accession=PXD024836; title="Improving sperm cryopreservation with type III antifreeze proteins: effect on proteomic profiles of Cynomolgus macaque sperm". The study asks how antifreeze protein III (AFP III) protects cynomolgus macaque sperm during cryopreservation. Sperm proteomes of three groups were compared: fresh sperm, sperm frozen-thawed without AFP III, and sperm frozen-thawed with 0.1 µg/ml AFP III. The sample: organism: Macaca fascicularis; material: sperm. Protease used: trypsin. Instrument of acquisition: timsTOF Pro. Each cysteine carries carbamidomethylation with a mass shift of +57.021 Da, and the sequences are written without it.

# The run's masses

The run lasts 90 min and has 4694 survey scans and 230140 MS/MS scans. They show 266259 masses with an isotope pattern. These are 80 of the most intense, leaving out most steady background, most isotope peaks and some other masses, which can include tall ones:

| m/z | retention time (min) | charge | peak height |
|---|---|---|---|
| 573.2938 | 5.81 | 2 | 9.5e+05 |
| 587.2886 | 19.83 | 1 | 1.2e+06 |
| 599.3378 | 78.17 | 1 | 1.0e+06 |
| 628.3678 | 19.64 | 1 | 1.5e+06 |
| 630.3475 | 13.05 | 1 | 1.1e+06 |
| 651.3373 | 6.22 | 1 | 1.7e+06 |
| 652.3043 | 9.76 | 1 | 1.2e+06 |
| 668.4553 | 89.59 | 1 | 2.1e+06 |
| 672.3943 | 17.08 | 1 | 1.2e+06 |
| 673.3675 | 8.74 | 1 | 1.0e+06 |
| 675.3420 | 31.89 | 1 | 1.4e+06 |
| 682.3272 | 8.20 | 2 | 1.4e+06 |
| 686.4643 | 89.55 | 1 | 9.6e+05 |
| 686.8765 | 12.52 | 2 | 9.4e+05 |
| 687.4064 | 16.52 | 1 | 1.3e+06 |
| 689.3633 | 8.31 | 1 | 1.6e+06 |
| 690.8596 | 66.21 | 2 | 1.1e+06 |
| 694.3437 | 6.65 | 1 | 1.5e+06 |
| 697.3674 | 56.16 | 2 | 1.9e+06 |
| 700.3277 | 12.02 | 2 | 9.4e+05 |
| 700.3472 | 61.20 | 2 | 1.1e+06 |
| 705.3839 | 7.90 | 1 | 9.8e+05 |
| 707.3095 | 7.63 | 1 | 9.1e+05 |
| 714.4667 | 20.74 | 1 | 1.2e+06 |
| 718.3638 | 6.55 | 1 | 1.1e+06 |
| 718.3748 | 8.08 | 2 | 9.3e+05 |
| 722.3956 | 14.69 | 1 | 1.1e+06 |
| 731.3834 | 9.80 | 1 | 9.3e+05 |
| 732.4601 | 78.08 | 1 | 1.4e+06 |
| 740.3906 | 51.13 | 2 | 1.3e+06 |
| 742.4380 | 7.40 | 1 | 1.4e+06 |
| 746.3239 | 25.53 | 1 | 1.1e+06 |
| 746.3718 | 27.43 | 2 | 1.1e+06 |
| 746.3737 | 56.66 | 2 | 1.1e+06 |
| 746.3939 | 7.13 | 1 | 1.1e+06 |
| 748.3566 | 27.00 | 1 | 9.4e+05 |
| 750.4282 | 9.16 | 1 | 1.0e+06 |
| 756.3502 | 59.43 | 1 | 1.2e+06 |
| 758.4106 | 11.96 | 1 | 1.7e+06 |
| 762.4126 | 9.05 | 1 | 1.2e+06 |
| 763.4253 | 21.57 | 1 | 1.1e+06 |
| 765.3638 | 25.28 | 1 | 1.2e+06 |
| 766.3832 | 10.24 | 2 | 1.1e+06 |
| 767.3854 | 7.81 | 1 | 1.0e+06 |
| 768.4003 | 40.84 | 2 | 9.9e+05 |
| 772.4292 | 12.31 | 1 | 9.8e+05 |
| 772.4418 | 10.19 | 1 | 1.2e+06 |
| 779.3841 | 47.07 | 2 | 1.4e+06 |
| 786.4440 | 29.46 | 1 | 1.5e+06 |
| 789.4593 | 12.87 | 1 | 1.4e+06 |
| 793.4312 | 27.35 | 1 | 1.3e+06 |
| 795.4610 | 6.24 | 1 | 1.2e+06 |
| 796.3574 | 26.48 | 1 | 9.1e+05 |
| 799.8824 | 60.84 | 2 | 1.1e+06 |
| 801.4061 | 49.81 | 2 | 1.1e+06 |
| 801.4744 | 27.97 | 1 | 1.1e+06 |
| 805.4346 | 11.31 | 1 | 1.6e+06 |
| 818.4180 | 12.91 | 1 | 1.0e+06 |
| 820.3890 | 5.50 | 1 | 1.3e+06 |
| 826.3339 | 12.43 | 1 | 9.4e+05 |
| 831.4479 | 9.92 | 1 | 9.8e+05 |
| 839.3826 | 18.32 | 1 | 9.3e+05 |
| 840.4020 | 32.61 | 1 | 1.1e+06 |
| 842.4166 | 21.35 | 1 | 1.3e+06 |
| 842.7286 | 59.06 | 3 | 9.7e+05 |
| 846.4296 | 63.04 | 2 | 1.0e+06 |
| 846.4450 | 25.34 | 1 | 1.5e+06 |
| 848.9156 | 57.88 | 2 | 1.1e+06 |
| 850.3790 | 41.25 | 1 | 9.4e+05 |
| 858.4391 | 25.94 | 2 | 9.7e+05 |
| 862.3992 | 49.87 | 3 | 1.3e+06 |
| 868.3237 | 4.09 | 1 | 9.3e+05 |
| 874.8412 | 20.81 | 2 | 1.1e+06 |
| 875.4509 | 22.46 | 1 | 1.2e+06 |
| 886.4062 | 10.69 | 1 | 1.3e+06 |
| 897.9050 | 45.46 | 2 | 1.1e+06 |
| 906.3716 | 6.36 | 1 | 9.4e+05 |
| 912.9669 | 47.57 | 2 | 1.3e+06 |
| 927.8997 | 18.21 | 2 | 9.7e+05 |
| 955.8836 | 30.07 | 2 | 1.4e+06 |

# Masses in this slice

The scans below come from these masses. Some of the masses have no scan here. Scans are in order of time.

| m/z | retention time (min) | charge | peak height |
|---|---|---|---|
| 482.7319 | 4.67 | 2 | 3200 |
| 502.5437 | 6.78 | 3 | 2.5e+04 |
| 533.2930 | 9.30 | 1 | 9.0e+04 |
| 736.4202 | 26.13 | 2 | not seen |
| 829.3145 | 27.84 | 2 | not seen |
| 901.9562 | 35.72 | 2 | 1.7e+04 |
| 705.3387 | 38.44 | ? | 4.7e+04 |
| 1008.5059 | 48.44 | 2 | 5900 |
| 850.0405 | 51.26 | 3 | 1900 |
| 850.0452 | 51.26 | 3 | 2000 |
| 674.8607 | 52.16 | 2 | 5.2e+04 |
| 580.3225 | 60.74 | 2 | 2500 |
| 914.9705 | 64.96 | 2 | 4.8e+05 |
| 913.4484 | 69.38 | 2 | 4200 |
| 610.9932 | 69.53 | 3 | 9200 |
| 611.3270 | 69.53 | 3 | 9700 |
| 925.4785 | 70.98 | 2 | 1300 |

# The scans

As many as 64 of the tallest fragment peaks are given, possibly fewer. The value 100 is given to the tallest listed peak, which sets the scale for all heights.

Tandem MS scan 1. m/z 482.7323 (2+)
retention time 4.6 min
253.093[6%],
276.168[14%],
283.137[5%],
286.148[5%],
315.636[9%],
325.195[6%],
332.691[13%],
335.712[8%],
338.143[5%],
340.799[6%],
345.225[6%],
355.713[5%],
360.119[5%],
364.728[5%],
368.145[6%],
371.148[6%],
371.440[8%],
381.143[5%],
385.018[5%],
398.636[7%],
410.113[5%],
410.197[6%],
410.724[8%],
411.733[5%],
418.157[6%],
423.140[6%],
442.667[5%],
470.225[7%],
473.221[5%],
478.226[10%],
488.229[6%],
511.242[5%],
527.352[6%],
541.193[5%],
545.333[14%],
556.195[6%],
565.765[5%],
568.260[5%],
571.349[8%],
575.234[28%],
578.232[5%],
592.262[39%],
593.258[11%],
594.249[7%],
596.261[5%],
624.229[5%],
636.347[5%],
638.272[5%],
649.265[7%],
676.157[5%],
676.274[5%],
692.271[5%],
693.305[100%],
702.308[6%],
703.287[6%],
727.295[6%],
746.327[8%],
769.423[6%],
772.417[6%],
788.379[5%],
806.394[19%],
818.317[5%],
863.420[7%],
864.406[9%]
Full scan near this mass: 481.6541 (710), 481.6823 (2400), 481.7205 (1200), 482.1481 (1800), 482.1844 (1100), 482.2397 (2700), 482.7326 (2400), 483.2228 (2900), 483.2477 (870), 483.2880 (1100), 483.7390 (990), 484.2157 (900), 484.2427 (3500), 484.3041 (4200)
Putative peptide: TGLTNSDTR
Reliability: 99%
Identified fragments: 693.305 y(6); 592.262 y(5); 575.234 y(5)-NH3; 806.394 y(7); 276.168 y(2); 478.226 y(4); 863.420 y(8); 470.225 b(5)-NH3; 418.157 internal-TNSD; 788.379 y(7)-H2O

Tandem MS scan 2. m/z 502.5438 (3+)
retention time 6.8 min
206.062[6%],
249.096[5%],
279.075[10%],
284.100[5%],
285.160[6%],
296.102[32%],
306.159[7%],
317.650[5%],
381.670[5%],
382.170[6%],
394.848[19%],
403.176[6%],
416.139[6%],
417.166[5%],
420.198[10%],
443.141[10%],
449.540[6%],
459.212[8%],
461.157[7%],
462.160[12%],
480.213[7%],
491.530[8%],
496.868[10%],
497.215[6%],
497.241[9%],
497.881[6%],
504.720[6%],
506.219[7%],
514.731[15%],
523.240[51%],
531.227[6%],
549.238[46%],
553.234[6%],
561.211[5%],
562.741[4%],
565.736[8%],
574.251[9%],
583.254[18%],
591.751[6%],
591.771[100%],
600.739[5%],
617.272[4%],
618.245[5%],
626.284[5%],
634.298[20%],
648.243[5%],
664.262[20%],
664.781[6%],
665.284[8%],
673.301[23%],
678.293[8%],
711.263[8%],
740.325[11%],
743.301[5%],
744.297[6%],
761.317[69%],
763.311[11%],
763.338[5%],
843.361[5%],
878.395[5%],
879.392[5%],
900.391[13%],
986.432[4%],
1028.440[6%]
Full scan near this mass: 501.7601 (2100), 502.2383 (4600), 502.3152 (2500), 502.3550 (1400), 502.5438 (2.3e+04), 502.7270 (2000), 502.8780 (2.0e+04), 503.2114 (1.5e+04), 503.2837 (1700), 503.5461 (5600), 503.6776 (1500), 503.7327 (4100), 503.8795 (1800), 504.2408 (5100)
Putative peptide: CYHQRPDENMR
Reliability: 99%
Identified fragments: 591.771 y(9)++; 761.317 y(6); 523.240 y(8)++; 549.238 y(4); 296.102 a(2); 673.301 y(10)++; 664.262 y(5); 394.848 y(9)+++; 583.254 y(9)-NH3++; 514.731 y(8)-NH3++; 900.391 y(7)-NH3; 496.868 parent-NH3+++; 443.141 b(3)-H2O; 420.198 y(3); 497.241 internal-QRPD; 665.284 y(10)-NH3++ 13C; 459.212 y(7)++; 306.159 y(2); 461.157 b(3); 531.227 y(4)-H2O; 664.781 y(10)-NH3++; 1028.440 y(8)-NH3; 403.176 y(3)-NH3; 744.297 y(6)-NH3; 743.301 y(6)-H2O; 600.739 b(9)++

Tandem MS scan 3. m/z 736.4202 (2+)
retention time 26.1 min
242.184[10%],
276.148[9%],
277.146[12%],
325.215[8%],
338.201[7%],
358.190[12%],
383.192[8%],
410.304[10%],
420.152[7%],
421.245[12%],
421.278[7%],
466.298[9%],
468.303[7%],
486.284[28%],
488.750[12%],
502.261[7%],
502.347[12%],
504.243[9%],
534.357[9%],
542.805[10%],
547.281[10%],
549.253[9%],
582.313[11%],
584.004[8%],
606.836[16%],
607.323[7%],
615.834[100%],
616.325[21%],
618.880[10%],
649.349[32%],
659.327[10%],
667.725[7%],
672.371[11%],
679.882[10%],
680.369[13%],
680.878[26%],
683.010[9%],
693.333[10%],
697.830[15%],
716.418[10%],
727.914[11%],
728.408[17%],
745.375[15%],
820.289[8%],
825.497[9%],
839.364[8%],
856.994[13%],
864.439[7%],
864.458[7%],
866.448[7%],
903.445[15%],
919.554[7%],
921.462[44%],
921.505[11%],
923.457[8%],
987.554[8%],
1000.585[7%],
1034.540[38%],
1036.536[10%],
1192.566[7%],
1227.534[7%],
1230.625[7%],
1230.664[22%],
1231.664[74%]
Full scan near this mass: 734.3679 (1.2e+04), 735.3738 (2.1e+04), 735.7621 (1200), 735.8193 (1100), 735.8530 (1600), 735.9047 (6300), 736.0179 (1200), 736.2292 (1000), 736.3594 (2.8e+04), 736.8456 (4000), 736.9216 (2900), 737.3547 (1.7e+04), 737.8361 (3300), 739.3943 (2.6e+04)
Putative peptide: LKPVIGSQYPLEK
Reliability: 99%
Identified fragments: 615.834 y(11)++; 921.462 y(8); 1034.540 y(9); 649.349 y(5); 486.284 y(4); 1230.664 y(11); 606.836 y(11)-H2O++; 903.445 y(8)-H2O; 727.914 parent-NH3++; 242.184 b(2); 679.882 y(12)++; 534.357 b(5)-NH3; 607.323 y(11)-NH3++; 502.261 internal-QYPL; 864.439 y(7); 421.278 b(4)-NH3

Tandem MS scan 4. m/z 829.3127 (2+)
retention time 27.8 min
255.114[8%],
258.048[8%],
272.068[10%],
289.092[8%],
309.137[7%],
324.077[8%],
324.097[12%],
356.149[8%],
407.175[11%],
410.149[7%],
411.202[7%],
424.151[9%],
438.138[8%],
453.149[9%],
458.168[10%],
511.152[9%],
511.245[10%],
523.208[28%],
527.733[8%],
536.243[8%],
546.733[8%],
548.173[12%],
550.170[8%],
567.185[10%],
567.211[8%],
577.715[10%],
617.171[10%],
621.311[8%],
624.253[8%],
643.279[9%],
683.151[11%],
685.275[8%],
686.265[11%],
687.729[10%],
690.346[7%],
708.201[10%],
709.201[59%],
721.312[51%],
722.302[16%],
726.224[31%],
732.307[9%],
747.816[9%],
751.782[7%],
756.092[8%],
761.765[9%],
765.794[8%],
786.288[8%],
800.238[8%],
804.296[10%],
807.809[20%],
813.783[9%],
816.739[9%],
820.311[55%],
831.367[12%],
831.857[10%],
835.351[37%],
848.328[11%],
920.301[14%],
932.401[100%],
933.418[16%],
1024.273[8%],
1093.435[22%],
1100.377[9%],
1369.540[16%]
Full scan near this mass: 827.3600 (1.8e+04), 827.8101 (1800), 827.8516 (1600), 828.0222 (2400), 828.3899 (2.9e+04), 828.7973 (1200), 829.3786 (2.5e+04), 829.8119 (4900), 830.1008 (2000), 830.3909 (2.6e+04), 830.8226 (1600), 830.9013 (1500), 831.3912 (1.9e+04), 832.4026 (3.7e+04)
Putative peptide: QCYNCPNPTTDCK
Reliability: 99%
Identified fragments: 932.401 y(8); 709.201 b(5)-NH3; 820.311 parent-H2O++; 721.312 y(6); 835.351 y(7); 726.224 b(5); 523.208 y(4); 1369.540 y(11); 920.301 b(7)-NH3; 324.097 internal-CY; 708.201 b(5)-H2O; 272.068 b(2)-NH3; 511.245 internal-PNPTT; 685.275 y(11)++; 438.138 internal-CYN; 546.733 y(9)++; 289.092 b(2); 624.253 y(5)

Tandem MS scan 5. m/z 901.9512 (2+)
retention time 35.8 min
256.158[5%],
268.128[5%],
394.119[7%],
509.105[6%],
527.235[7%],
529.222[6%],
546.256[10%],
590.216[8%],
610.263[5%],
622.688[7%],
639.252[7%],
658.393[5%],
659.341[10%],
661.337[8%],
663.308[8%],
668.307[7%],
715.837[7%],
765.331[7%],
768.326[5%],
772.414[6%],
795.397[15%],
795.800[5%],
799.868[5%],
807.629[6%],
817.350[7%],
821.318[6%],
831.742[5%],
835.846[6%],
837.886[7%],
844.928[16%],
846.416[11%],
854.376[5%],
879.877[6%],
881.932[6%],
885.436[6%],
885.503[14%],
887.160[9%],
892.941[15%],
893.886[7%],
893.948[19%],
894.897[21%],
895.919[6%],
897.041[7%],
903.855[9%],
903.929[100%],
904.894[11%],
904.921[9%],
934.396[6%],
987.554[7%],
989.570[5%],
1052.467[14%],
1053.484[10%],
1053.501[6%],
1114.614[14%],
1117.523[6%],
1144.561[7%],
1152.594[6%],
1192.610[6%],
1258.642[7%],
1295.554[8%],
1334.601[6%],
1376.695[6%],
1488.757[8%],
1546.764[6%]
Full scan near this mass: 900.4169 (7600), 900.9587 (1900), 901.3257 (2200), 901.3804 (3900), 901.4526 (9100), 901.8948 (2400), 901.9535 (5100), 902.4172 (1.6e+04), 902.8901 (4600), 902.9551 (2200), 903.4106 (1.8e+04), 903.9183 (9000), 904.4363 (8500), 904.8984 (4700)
Putative peptide: DKADCVQTLLLDQQR
Reliability: 99%
Identified fragments: 892.941 parent-H2O++; 1114.614 y(9); 885.503 y(7); 546.256 y(4); 659.341 y(5); 1488.757 y(12); 590.216 b(5); 1144.561 b(10); 817.350 b(7); 772.414 y(6); 529.222 y(4)-NH3

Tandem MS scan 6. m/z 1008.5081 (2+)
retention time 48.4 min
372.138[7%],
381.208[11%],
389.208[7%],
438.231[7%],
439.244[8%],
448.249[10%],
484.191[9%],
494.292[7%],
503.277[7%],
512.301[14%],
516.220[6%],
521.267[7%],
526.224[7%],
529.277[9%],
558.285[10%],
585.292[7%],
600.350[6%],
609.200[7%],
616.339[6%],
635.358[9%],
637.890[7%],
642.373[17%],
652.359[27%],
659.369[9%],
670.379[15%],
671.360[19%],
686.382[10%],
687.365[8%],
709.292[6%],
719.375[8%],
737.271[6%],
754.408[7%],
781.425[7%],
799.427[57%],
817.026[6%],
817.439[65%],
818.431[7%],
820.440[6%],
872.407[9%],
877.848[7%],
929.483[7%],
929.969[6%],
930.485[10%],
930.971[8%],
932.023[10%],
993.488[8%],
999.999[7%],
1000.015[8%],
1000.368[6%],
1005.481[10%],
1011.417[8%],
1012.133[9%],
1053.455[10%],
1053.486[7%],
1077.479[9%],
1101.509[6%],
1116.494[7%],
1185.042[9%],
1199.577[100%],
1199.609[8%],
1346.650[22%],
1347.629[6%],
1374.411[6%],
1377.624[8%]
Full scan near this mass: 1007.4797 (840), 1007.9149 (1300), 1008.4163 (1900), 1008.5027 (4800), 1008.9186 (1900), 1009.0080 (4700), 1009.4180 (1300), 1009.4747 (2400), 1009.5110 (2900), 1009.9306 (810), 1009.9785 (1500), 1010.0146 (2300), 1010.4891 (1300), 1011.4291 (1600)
Putative peptide: ASPTVTLFPPSSEELQANK
Reliability: 35%
Also possible: ATPSVTLFPPSSEELQANK, probability 25%
Identified fragments (first sequence): 1199.577 y(11); 817.439 b(8); 799.427 b(8)-H2O; 652.359 b(7)-H2O; 1346.650 y(12); 670.379 b(7); 512.301 internal-PTVTL; 1005.481 y(9); 659.369 internal-PTVTLF; 999.999 parent-NH3++; 929.483 y(17)++; 438.231 b(5)-H2O

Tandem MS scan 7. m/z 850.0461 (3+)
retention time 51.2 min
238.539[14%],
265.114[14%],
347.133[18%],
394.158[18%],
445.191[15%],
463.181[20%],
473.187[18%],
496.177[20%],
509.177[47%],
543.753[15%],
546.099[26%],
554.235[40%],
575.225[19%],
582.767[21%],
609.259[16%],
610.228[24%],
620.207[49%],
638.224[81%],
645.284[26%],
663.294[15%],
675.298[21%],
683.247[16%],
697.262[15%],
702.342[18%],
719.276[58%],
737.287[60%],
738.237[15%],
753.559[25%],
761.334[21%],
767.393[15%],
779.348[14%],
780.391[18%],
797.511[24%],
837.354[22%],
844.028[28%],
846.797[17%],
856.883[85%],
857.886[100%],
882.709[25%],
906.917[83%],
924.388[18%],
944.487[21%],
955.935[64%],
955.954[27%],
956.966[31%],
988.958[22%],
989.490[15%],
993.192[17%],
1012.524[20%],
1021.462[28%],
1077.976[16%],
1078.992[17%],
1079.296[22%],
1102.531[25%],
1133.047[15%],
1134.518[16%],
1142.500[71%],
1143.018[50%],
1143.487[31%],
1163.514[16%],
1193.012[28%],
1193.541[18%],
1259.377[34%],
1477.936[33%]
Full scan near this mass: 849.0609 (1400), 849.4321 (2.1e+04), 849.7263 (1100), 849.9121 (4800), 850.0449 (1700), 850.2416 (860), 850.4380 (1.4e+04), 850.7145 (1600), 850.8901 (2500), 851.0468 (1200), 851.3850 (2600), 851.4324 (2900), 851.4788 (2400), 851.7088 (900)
Putative peptide: YTEDEVVSTDFVGDSHSSIFDAK
Reliability: 90%
Identified fragments: 856.883 y(16)++; 638.224 b(5); 1142.500 y(21)++; 737.287 b(6); 719.276 b(6)-H2O; 620.207 b(5)-H2O; 509.177 b(4); 1193.012 y(22)++; 844.028 parent-H2O+++; 955.954 y(18)++; 610.228 a(5); 394.158 b(3); 1077.976 y(20)++; 1163.514 y(11); 767.393 y(7); 265.114 b(2)

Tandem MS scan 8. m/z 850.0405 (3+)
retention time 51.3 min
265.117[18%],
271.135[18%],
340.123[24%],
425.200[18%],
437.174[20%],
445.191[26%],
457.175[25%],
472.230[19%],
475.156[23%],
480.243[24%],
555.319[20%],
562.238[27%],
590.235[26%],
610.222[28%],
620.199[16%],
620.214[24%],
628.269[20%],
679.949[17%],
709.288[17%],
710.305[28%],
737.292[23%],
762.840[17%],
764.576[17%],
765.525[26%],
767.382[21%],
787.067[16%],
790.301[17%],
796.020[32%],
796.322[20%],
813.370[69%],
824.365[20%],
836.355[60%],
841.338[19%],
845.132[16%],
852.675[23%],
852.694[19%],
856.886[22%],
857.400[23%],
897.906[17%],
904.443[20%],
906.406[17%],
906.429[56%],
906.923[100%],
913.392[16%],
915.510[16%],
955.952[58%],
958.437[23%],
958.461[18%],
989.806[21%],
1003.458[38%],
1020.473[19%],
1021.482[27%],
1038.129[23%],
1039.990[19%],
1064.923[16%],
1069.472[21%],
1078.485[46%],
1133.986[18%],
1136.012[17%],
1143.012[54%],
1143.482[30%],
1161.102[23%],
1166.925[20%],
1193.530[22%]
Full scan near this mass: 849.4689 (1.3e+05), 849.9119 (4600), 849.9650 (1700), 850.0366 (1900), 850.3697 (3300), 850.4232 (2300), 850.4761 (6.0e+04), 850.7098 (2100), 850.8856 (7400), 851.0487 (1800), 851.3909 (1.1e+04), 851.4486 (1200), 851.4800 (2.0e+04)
Same precursor as scan 7 and at about the same time. The peaks in common include scan 7's b(2), b(6), y(7), y(16)++ and y(18)++.
Putative peptide: YTEDEVVSTDFVGDSHSSIFDAK
Reliability: 90%
Identified fragments: 906.923 y(17)++ 13C; 813.370 y(15)++; 836.355 b(7); 955.952 y(18)++; 906.429 y(17)++; 340.123 internal-DSH; 480.243 y(4); 620.214 b(5)-H2O; 737.292 b(6); 856.886 y(16)++; 767.382 y(7); 1069.472 y(20)-NH3++; 904.443 y(8); 1020.473 y(19)++; 265.117 b(2); 1133.986 y(21)-NH3++; 897.906 y(17)-NH3++; 762.840 y(14)++

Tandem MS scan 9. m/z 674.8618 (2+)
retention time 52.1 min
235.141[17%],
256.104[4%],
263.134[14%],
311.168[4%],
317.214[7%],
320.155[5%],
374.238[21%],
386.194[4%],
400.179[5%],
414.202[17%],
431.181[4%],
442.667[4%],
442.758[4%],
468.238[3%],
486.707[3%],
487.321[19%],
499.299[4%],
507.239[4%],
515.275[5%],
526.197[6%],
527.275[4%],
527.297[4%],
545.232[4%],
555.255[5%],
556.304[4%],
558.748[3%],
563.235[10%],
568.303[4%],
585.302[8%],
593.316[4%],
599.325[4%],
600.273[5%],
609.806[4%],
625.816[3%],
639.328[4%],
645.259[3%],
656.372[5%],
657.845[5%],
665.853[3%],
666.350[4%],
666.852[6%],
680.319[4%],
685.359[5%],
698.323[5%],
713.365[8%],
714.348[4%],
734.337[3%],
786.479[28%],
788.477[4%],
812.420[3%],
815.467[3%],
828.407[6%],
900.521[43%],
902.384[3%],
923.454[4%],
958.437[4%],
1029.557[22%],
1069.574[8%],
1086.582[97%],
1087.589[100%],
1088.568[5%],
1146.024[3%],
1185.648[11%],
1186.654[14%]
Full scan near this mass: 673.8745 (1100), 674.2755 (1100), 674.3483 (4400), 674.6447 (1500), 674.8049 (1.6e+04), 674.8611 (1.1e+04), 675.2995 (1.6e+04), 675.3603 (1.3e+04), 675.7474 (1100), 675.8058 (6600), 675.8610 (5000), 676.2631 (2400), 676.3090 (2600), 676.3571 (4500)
Putative peptide: YVGENIWLGGIK
Reliability: 99%
Identified fragments: 1087.589 y(10) 13C; 1086.582 y(10); 900.521 y(8); 786.479 y(7); 1029.557 y(9); 374.238 y(4); 487.321 y(5); 235.141 a(2); 263.134 b(2); 1186.654 y(11) 13C; 1185.648 y(11); 563.235 b(5); 317.214 y(3); 666.852 parent-NH3++ 13C; 515.275 y(9)++; 400.179 internal-VGEN; 656.372 y(6)-NH3; 320.155 b(3); 545.232 b(5)-H2O; 666.350 parent-NH3++; 431.181 b(4)-H2O; 665.853 parent-H2O++

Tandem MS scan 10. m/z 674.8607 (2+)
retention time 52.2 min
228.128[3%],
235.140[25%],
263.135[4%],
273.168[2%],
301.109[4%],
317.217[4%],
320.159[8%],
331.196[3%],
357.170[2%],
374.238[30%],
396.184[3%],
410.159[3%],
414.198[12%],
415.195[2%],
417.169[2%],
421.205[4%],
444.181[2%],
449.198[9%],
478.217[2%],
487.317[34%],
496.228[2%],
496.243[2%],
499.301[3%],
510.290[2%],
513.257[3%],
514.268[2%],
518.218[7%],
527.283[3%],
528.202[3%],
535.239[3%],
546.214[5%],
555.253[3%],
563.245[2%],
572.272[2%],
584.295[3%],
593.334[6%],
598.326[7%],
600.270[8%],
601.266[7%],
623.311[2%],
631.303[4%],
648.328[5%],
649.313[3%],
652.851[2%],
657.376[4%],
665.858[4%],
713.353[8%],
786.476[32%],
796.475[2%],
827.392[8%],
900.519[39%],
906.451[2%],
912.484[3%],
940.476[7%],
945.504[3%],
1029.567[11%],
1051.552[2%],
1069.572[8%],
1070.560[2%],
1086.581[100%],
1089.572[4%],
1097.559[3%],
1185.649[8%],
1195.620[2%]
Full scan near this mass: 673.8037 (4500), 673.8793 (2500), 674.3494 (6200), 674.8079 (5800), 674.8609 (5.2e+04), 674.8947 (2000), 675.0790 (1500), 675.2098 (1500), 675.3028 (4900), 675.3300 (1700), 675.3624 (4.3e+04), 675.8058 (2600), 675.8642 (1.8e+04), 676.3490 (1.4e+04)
Same precursor as scan 9 and at about the same time. Shared peaks include that scan's y(3), y(4), y(5), y(7), y(8), y(9), y(10) and y(11).
Putative peptide: YVGENIWLGGIK
Reliability: 99%
Identified fragments: 1086.581 y(10); 900.519 y(8); 487.317 y(5); 786.476 y(7); 374.238 y(4); 235.140 a(2); 1029.567 y(9); 449.198 b(4); 1069.572 y(10)-NH3; 320.159 b(3); 1185.649 y(11); 593.334 y(11)++; 546.214 b(5)-NH3; 421.205 a(4); 263.135 b(2); 301.109 internal-GEN; 665.858 parent-H2O++; 317.217 y(3); 563.245 b(5)

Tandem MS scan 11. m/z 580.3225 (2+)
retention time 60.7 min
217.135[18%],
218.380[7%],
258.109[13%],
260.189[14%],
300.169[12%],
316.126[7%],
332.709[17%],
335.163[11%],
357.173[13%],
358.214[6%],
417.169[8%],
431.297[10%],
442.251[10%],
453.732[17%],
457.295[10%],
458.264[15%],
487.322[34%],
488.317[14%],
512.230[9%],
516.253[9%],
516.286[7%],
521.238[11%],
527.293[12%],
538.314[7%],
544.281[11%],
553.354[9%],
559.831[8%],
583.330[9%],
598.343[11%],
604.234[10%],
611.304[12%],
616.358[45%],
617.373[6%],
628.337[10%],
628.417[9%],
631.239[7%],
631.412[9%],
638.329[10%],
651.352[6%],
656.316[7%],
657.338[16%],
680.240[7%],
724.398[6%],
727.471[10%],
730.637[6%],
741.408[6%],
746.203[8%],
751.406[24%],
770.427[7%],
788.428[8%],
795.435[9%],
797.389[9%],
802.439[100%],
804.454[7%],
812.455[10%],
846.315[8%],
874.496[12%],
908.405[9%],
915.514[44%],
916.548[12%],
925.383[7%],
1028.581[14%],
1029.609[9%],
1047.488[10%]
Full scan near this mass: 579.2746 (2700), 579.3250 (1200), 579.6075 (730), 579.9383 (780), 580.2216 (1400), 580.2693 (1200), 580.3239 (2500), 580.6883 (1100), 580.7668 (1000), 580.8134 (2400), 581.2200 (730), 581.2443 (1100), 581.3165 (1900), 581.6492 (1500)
Putative peptide: MLLWEGGLIK
Reliability: 75%
Identified fragments: 802.439 y(7); 616.358 y(6); 915.514 y(8); 487.322 y(5); 217.135 a(2); 458.264 y(8)++; 357.173 internal-EGGL; 300.169 y(6)-NH3++; 544.281 b(4); 598.343 y(6)-H2O; 358.214 b(3)

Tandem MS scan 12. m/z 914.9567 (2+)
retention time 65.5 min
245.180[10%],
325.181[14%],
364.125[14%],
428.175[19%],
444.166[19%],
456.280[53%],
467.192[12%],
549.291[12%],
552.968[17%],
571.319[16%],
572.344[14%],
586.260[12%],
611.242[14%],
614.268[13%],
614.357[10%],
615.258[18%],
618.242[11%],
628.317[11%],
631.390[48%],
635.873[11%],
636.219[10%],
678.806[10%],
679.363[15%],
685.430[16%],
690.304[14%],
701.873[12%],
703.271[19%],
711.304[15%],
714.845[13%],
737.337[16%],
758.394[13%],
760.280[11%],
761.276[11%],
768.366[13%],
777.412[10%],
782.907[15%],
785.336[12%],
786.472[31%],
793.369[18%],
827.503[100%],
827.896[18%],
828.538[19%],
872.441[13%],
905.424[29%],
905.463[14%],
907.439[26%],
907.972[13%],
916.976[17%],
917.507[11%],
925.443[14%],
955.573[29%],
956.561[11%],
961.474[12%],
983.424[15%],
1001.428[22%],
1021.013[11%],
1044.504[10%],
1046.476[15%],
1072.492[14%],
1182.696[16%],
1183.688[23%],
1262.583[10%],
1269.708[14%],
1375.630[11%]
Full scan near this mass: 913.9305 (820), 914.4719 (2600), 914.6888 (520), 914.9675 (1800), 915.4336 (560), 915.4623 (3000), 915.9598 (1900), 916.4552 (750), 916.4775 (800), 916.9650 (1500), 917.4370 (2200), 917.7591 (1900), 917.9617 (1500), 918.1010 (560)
Putative peptide: TYYMSGGLQPVPIVFR picked at isotope +1
Reliability: 65%
Identified fragments: 827.503 y(7); 631.390 y(5); 955.573 y(8); 1001.428 b(9); 428.175 b(3); 703.271 b(6); 1182.696 y(11); 983.424 b(9)-H2O; 905.463 parent-H2O++; 1269.708 y(12); 761.276 b(7) 13C; 760.280 b(7); 614.357 y(5)-NH3

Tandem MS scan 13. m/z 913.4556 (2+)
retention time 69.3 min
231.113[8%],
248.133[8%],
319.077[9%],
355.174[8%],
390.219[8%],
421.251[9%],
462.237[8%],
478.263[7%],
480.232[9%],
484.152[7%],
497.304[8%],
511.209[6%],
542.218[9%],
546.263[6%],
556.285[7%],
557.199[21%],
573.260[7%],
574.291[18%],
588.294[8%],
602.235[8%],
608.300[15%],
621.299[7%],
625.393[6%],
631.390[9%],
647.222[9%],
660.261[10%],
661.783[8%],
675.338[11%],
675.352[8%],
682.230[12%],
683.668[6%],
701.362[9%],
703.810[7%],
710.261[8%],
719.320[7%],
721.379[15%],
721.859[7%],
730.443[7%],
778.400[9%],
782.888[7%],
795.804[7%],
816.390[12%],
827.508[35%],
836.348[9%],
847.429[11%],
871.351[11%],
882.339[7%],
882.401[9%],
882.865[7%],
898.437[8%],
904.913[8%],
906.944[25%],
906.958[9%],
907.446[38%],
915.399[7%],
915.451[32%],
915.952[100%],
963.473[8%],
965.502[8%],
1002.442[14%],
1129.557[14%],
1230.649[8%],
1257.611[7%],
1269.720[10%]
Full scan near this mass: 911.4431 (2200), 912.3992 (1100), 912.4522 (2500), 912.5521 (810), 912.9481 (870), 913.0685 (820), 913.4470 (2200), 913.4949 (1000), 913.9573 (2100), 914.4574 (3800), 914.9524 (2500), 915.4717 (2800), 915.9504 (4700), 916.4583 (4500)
Putative peptide: T(-18.01)YYM(+15.99)SGGLQPVPIVFR
Reliability: 40%
Identified fragments: 827.508 y(7); 557.199 b(4); 871.351 b(8); 1269.720 y(12); 631.390 y(5); 421.251 y(3); 730.443 y(6)

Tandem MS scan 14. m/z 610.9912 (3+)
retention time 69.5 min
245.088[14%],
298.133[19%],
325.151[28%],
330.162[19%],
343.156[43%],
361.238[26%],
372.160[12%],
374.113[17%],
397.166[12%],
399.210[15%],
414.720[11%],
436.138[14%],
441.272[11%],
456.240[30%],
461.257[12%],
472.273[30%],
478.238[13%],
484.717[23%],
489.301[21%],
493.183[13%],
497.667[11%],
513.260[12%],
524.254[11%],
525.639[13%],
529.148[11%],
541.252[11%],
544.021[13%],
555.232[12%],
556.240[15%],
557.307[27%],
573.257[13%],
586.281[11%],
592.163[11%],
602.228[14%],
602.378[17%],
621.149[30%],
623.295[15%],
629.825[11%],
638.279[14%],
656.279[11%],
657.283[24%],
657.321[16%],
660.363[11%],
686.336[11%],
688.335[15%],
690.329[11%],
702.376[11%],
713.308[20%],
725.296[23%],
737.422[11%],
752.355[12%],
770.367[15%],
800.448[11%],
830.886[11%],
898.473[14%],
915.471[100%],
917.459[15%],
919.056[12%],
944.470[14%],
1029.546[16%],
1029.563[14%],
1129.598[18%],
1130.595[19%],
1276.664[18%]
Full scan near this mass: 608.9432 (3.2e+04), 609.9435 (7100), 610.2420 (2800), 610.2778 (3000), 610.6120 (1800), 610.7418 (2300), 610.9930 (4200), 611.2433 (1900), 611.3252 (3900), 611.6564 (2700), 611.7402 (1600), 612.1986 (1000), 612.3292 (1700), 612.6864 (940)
Putative peptide: LVNEVFTIDDT(-18.01)LQTLK
Reliability: 50%
Also possible: LVNEVFTIDD(-18.01)TLQTLK, probability 30%; LVNEVFTID(-18.01)DTLQTLK, probability 10%
Identified fragments (first sequence): 915.471 y(8); 343.156 internal-VNE; 456.240 b(4); 472.273 y(4)-NH3; 361.238 y(3); 489.301 y(4); 330.162 internal-TID; 1130.595 y(10) 13C; 1129.598 y(10); 1276.664 y(11); 602.378 y(5); 629.825 y(11)-H2O++; 702.376 b(6); 800.448 y(7)

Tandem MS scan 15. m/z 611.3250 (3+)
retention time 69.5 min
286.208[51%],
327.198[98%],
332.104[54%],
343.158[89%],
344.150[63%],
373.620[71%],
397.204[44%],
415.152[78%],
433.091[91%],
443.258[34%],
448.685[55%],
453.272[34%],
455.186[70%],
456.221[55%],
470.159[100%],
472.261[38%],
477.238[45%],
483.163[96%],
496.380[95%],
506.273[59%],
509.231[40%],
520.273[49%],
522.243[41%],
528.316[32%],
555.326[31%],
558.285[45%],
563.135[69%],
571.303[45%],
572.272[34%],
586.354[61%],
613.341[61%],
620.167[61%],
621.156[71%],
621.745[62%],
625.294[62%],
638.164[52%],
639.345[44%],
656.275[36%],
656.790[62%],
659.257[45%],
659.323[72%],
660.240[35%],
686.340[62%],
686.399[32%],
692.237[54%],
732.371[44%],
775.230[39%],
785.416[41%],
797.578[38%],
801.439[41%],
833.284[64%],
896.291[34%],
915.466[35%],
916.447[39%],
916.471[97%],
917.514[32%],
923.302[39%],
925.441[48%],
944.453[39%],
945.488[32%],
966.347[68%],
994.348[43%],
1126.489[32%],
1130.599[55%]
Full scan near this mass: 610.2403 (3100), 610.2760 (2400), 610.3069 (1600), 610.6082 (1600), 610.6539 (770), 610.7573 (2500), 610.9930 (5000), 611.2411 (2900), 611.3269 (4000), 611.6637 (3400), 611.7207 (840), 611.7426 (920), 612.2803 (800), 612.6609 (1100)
Putative peptide: LVNEVFTIDDTLQ(-17.03)TLK
Reliability: 35%
Identified fragments: 327.198 b(3); 916.471 y(8); 506.273 y(9)-H2O++; 1130.599 y(10); 639.345 y(11)++; 785.416 b(7)-H2O; 801.439 y(7); 686.399 y(6)

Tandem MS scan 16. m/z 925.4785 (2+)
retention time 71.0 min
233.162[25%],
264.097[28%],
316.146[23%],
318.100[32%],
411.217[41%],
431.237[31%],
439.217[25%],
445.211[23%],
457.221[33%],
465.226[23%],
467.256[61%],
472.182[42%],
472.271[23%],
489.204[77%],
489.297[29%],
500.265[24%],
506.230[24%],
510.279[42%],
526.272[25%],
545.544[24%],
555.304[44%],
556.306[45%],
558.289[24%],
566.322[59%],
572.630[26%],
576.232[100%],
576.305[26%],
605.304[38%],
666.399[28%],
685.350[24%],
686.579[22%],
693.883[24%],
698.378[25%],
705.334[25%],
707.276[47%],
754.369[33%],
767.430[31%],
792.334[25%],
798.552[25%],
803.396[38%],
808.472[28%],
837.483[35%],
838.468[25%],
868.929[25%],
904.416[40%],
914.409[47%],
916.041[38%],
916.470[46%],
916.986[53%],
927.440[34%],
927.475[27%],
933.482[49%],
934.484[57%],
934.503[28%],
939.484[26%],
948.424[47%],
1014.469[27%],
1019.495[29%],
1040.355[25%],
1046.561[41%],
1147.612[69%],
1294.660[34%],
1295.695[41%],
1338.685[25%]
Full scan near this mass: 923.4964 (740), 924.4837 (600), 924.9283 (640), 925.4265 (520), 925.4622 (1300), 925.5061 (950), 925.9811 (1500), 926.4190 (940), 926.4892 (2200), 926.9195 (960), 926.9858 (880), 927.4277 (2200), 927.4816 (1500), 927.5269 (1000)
Putative peptide: LVN(+0.98)EVFTIDDTLQTLK
Reliability: 70%
Identified fragments: 1147.612 y(10); 467.256 y(8)++; 934.484 y(8) 13C; 916.986 parent-NH3++; 933.482 y(8); 916.470 parent-H2O++; 556.306 b(5); 1046.561 y(9); 1294.660 y(11); 457.221 b(4); 489.297 y(4); 868.929 y(15)++; 439.217 b(4)-H2O; 685.350 b(6)-H2O; 472.271 y(4)-NH3

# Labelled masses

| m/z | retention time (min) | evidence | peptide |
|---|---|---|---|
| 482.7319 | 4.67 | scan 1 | TGLTNSDTR |
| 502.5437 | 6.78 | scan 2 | CYHQRPDENMR |
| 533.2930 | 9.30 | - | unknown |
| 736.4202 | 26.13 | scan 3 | LKPVIGSQYPLEK |
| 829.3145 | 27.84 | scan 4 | QCYNCPNPTTDCK |
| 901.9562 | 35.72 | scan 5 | DKADCVQTLLLDQQR |
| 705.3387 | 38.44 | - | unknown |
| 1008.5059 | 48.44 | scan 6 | ASPTVTLFPPSSEELQANK (only a guess) |
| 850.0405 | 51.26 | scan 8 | YTEDEVVSTDFVGDSHSSIFDAK |
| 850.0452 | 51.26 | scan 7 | YTEDEVVSTDFVGDSHSSIFDAK |
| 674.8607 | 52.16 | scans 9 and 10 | YVGENIWLGGIK |
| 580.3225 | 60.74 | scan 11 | MLLWEGGLIK (uncertain) |
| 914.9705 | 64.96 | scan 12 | TYYMSGGLQPVPIVFR picked at isotope +1 (uncertain) |
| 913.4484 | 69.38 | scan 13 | T(-18.01)YYM(+15.99)SGGLQPVPIVFR (only a guess) |
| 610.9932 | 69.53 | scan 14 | LVNEVFTIDDT(-18.01)LQTLK (site uncertain) |
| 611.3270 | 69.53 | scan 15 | LVNEVFTIDDTLQ(-17.03)TLK (only a guess) |
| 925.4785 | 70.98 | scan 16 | LVN(+0.98)EVFTIDDTLQTLK (uncertain) |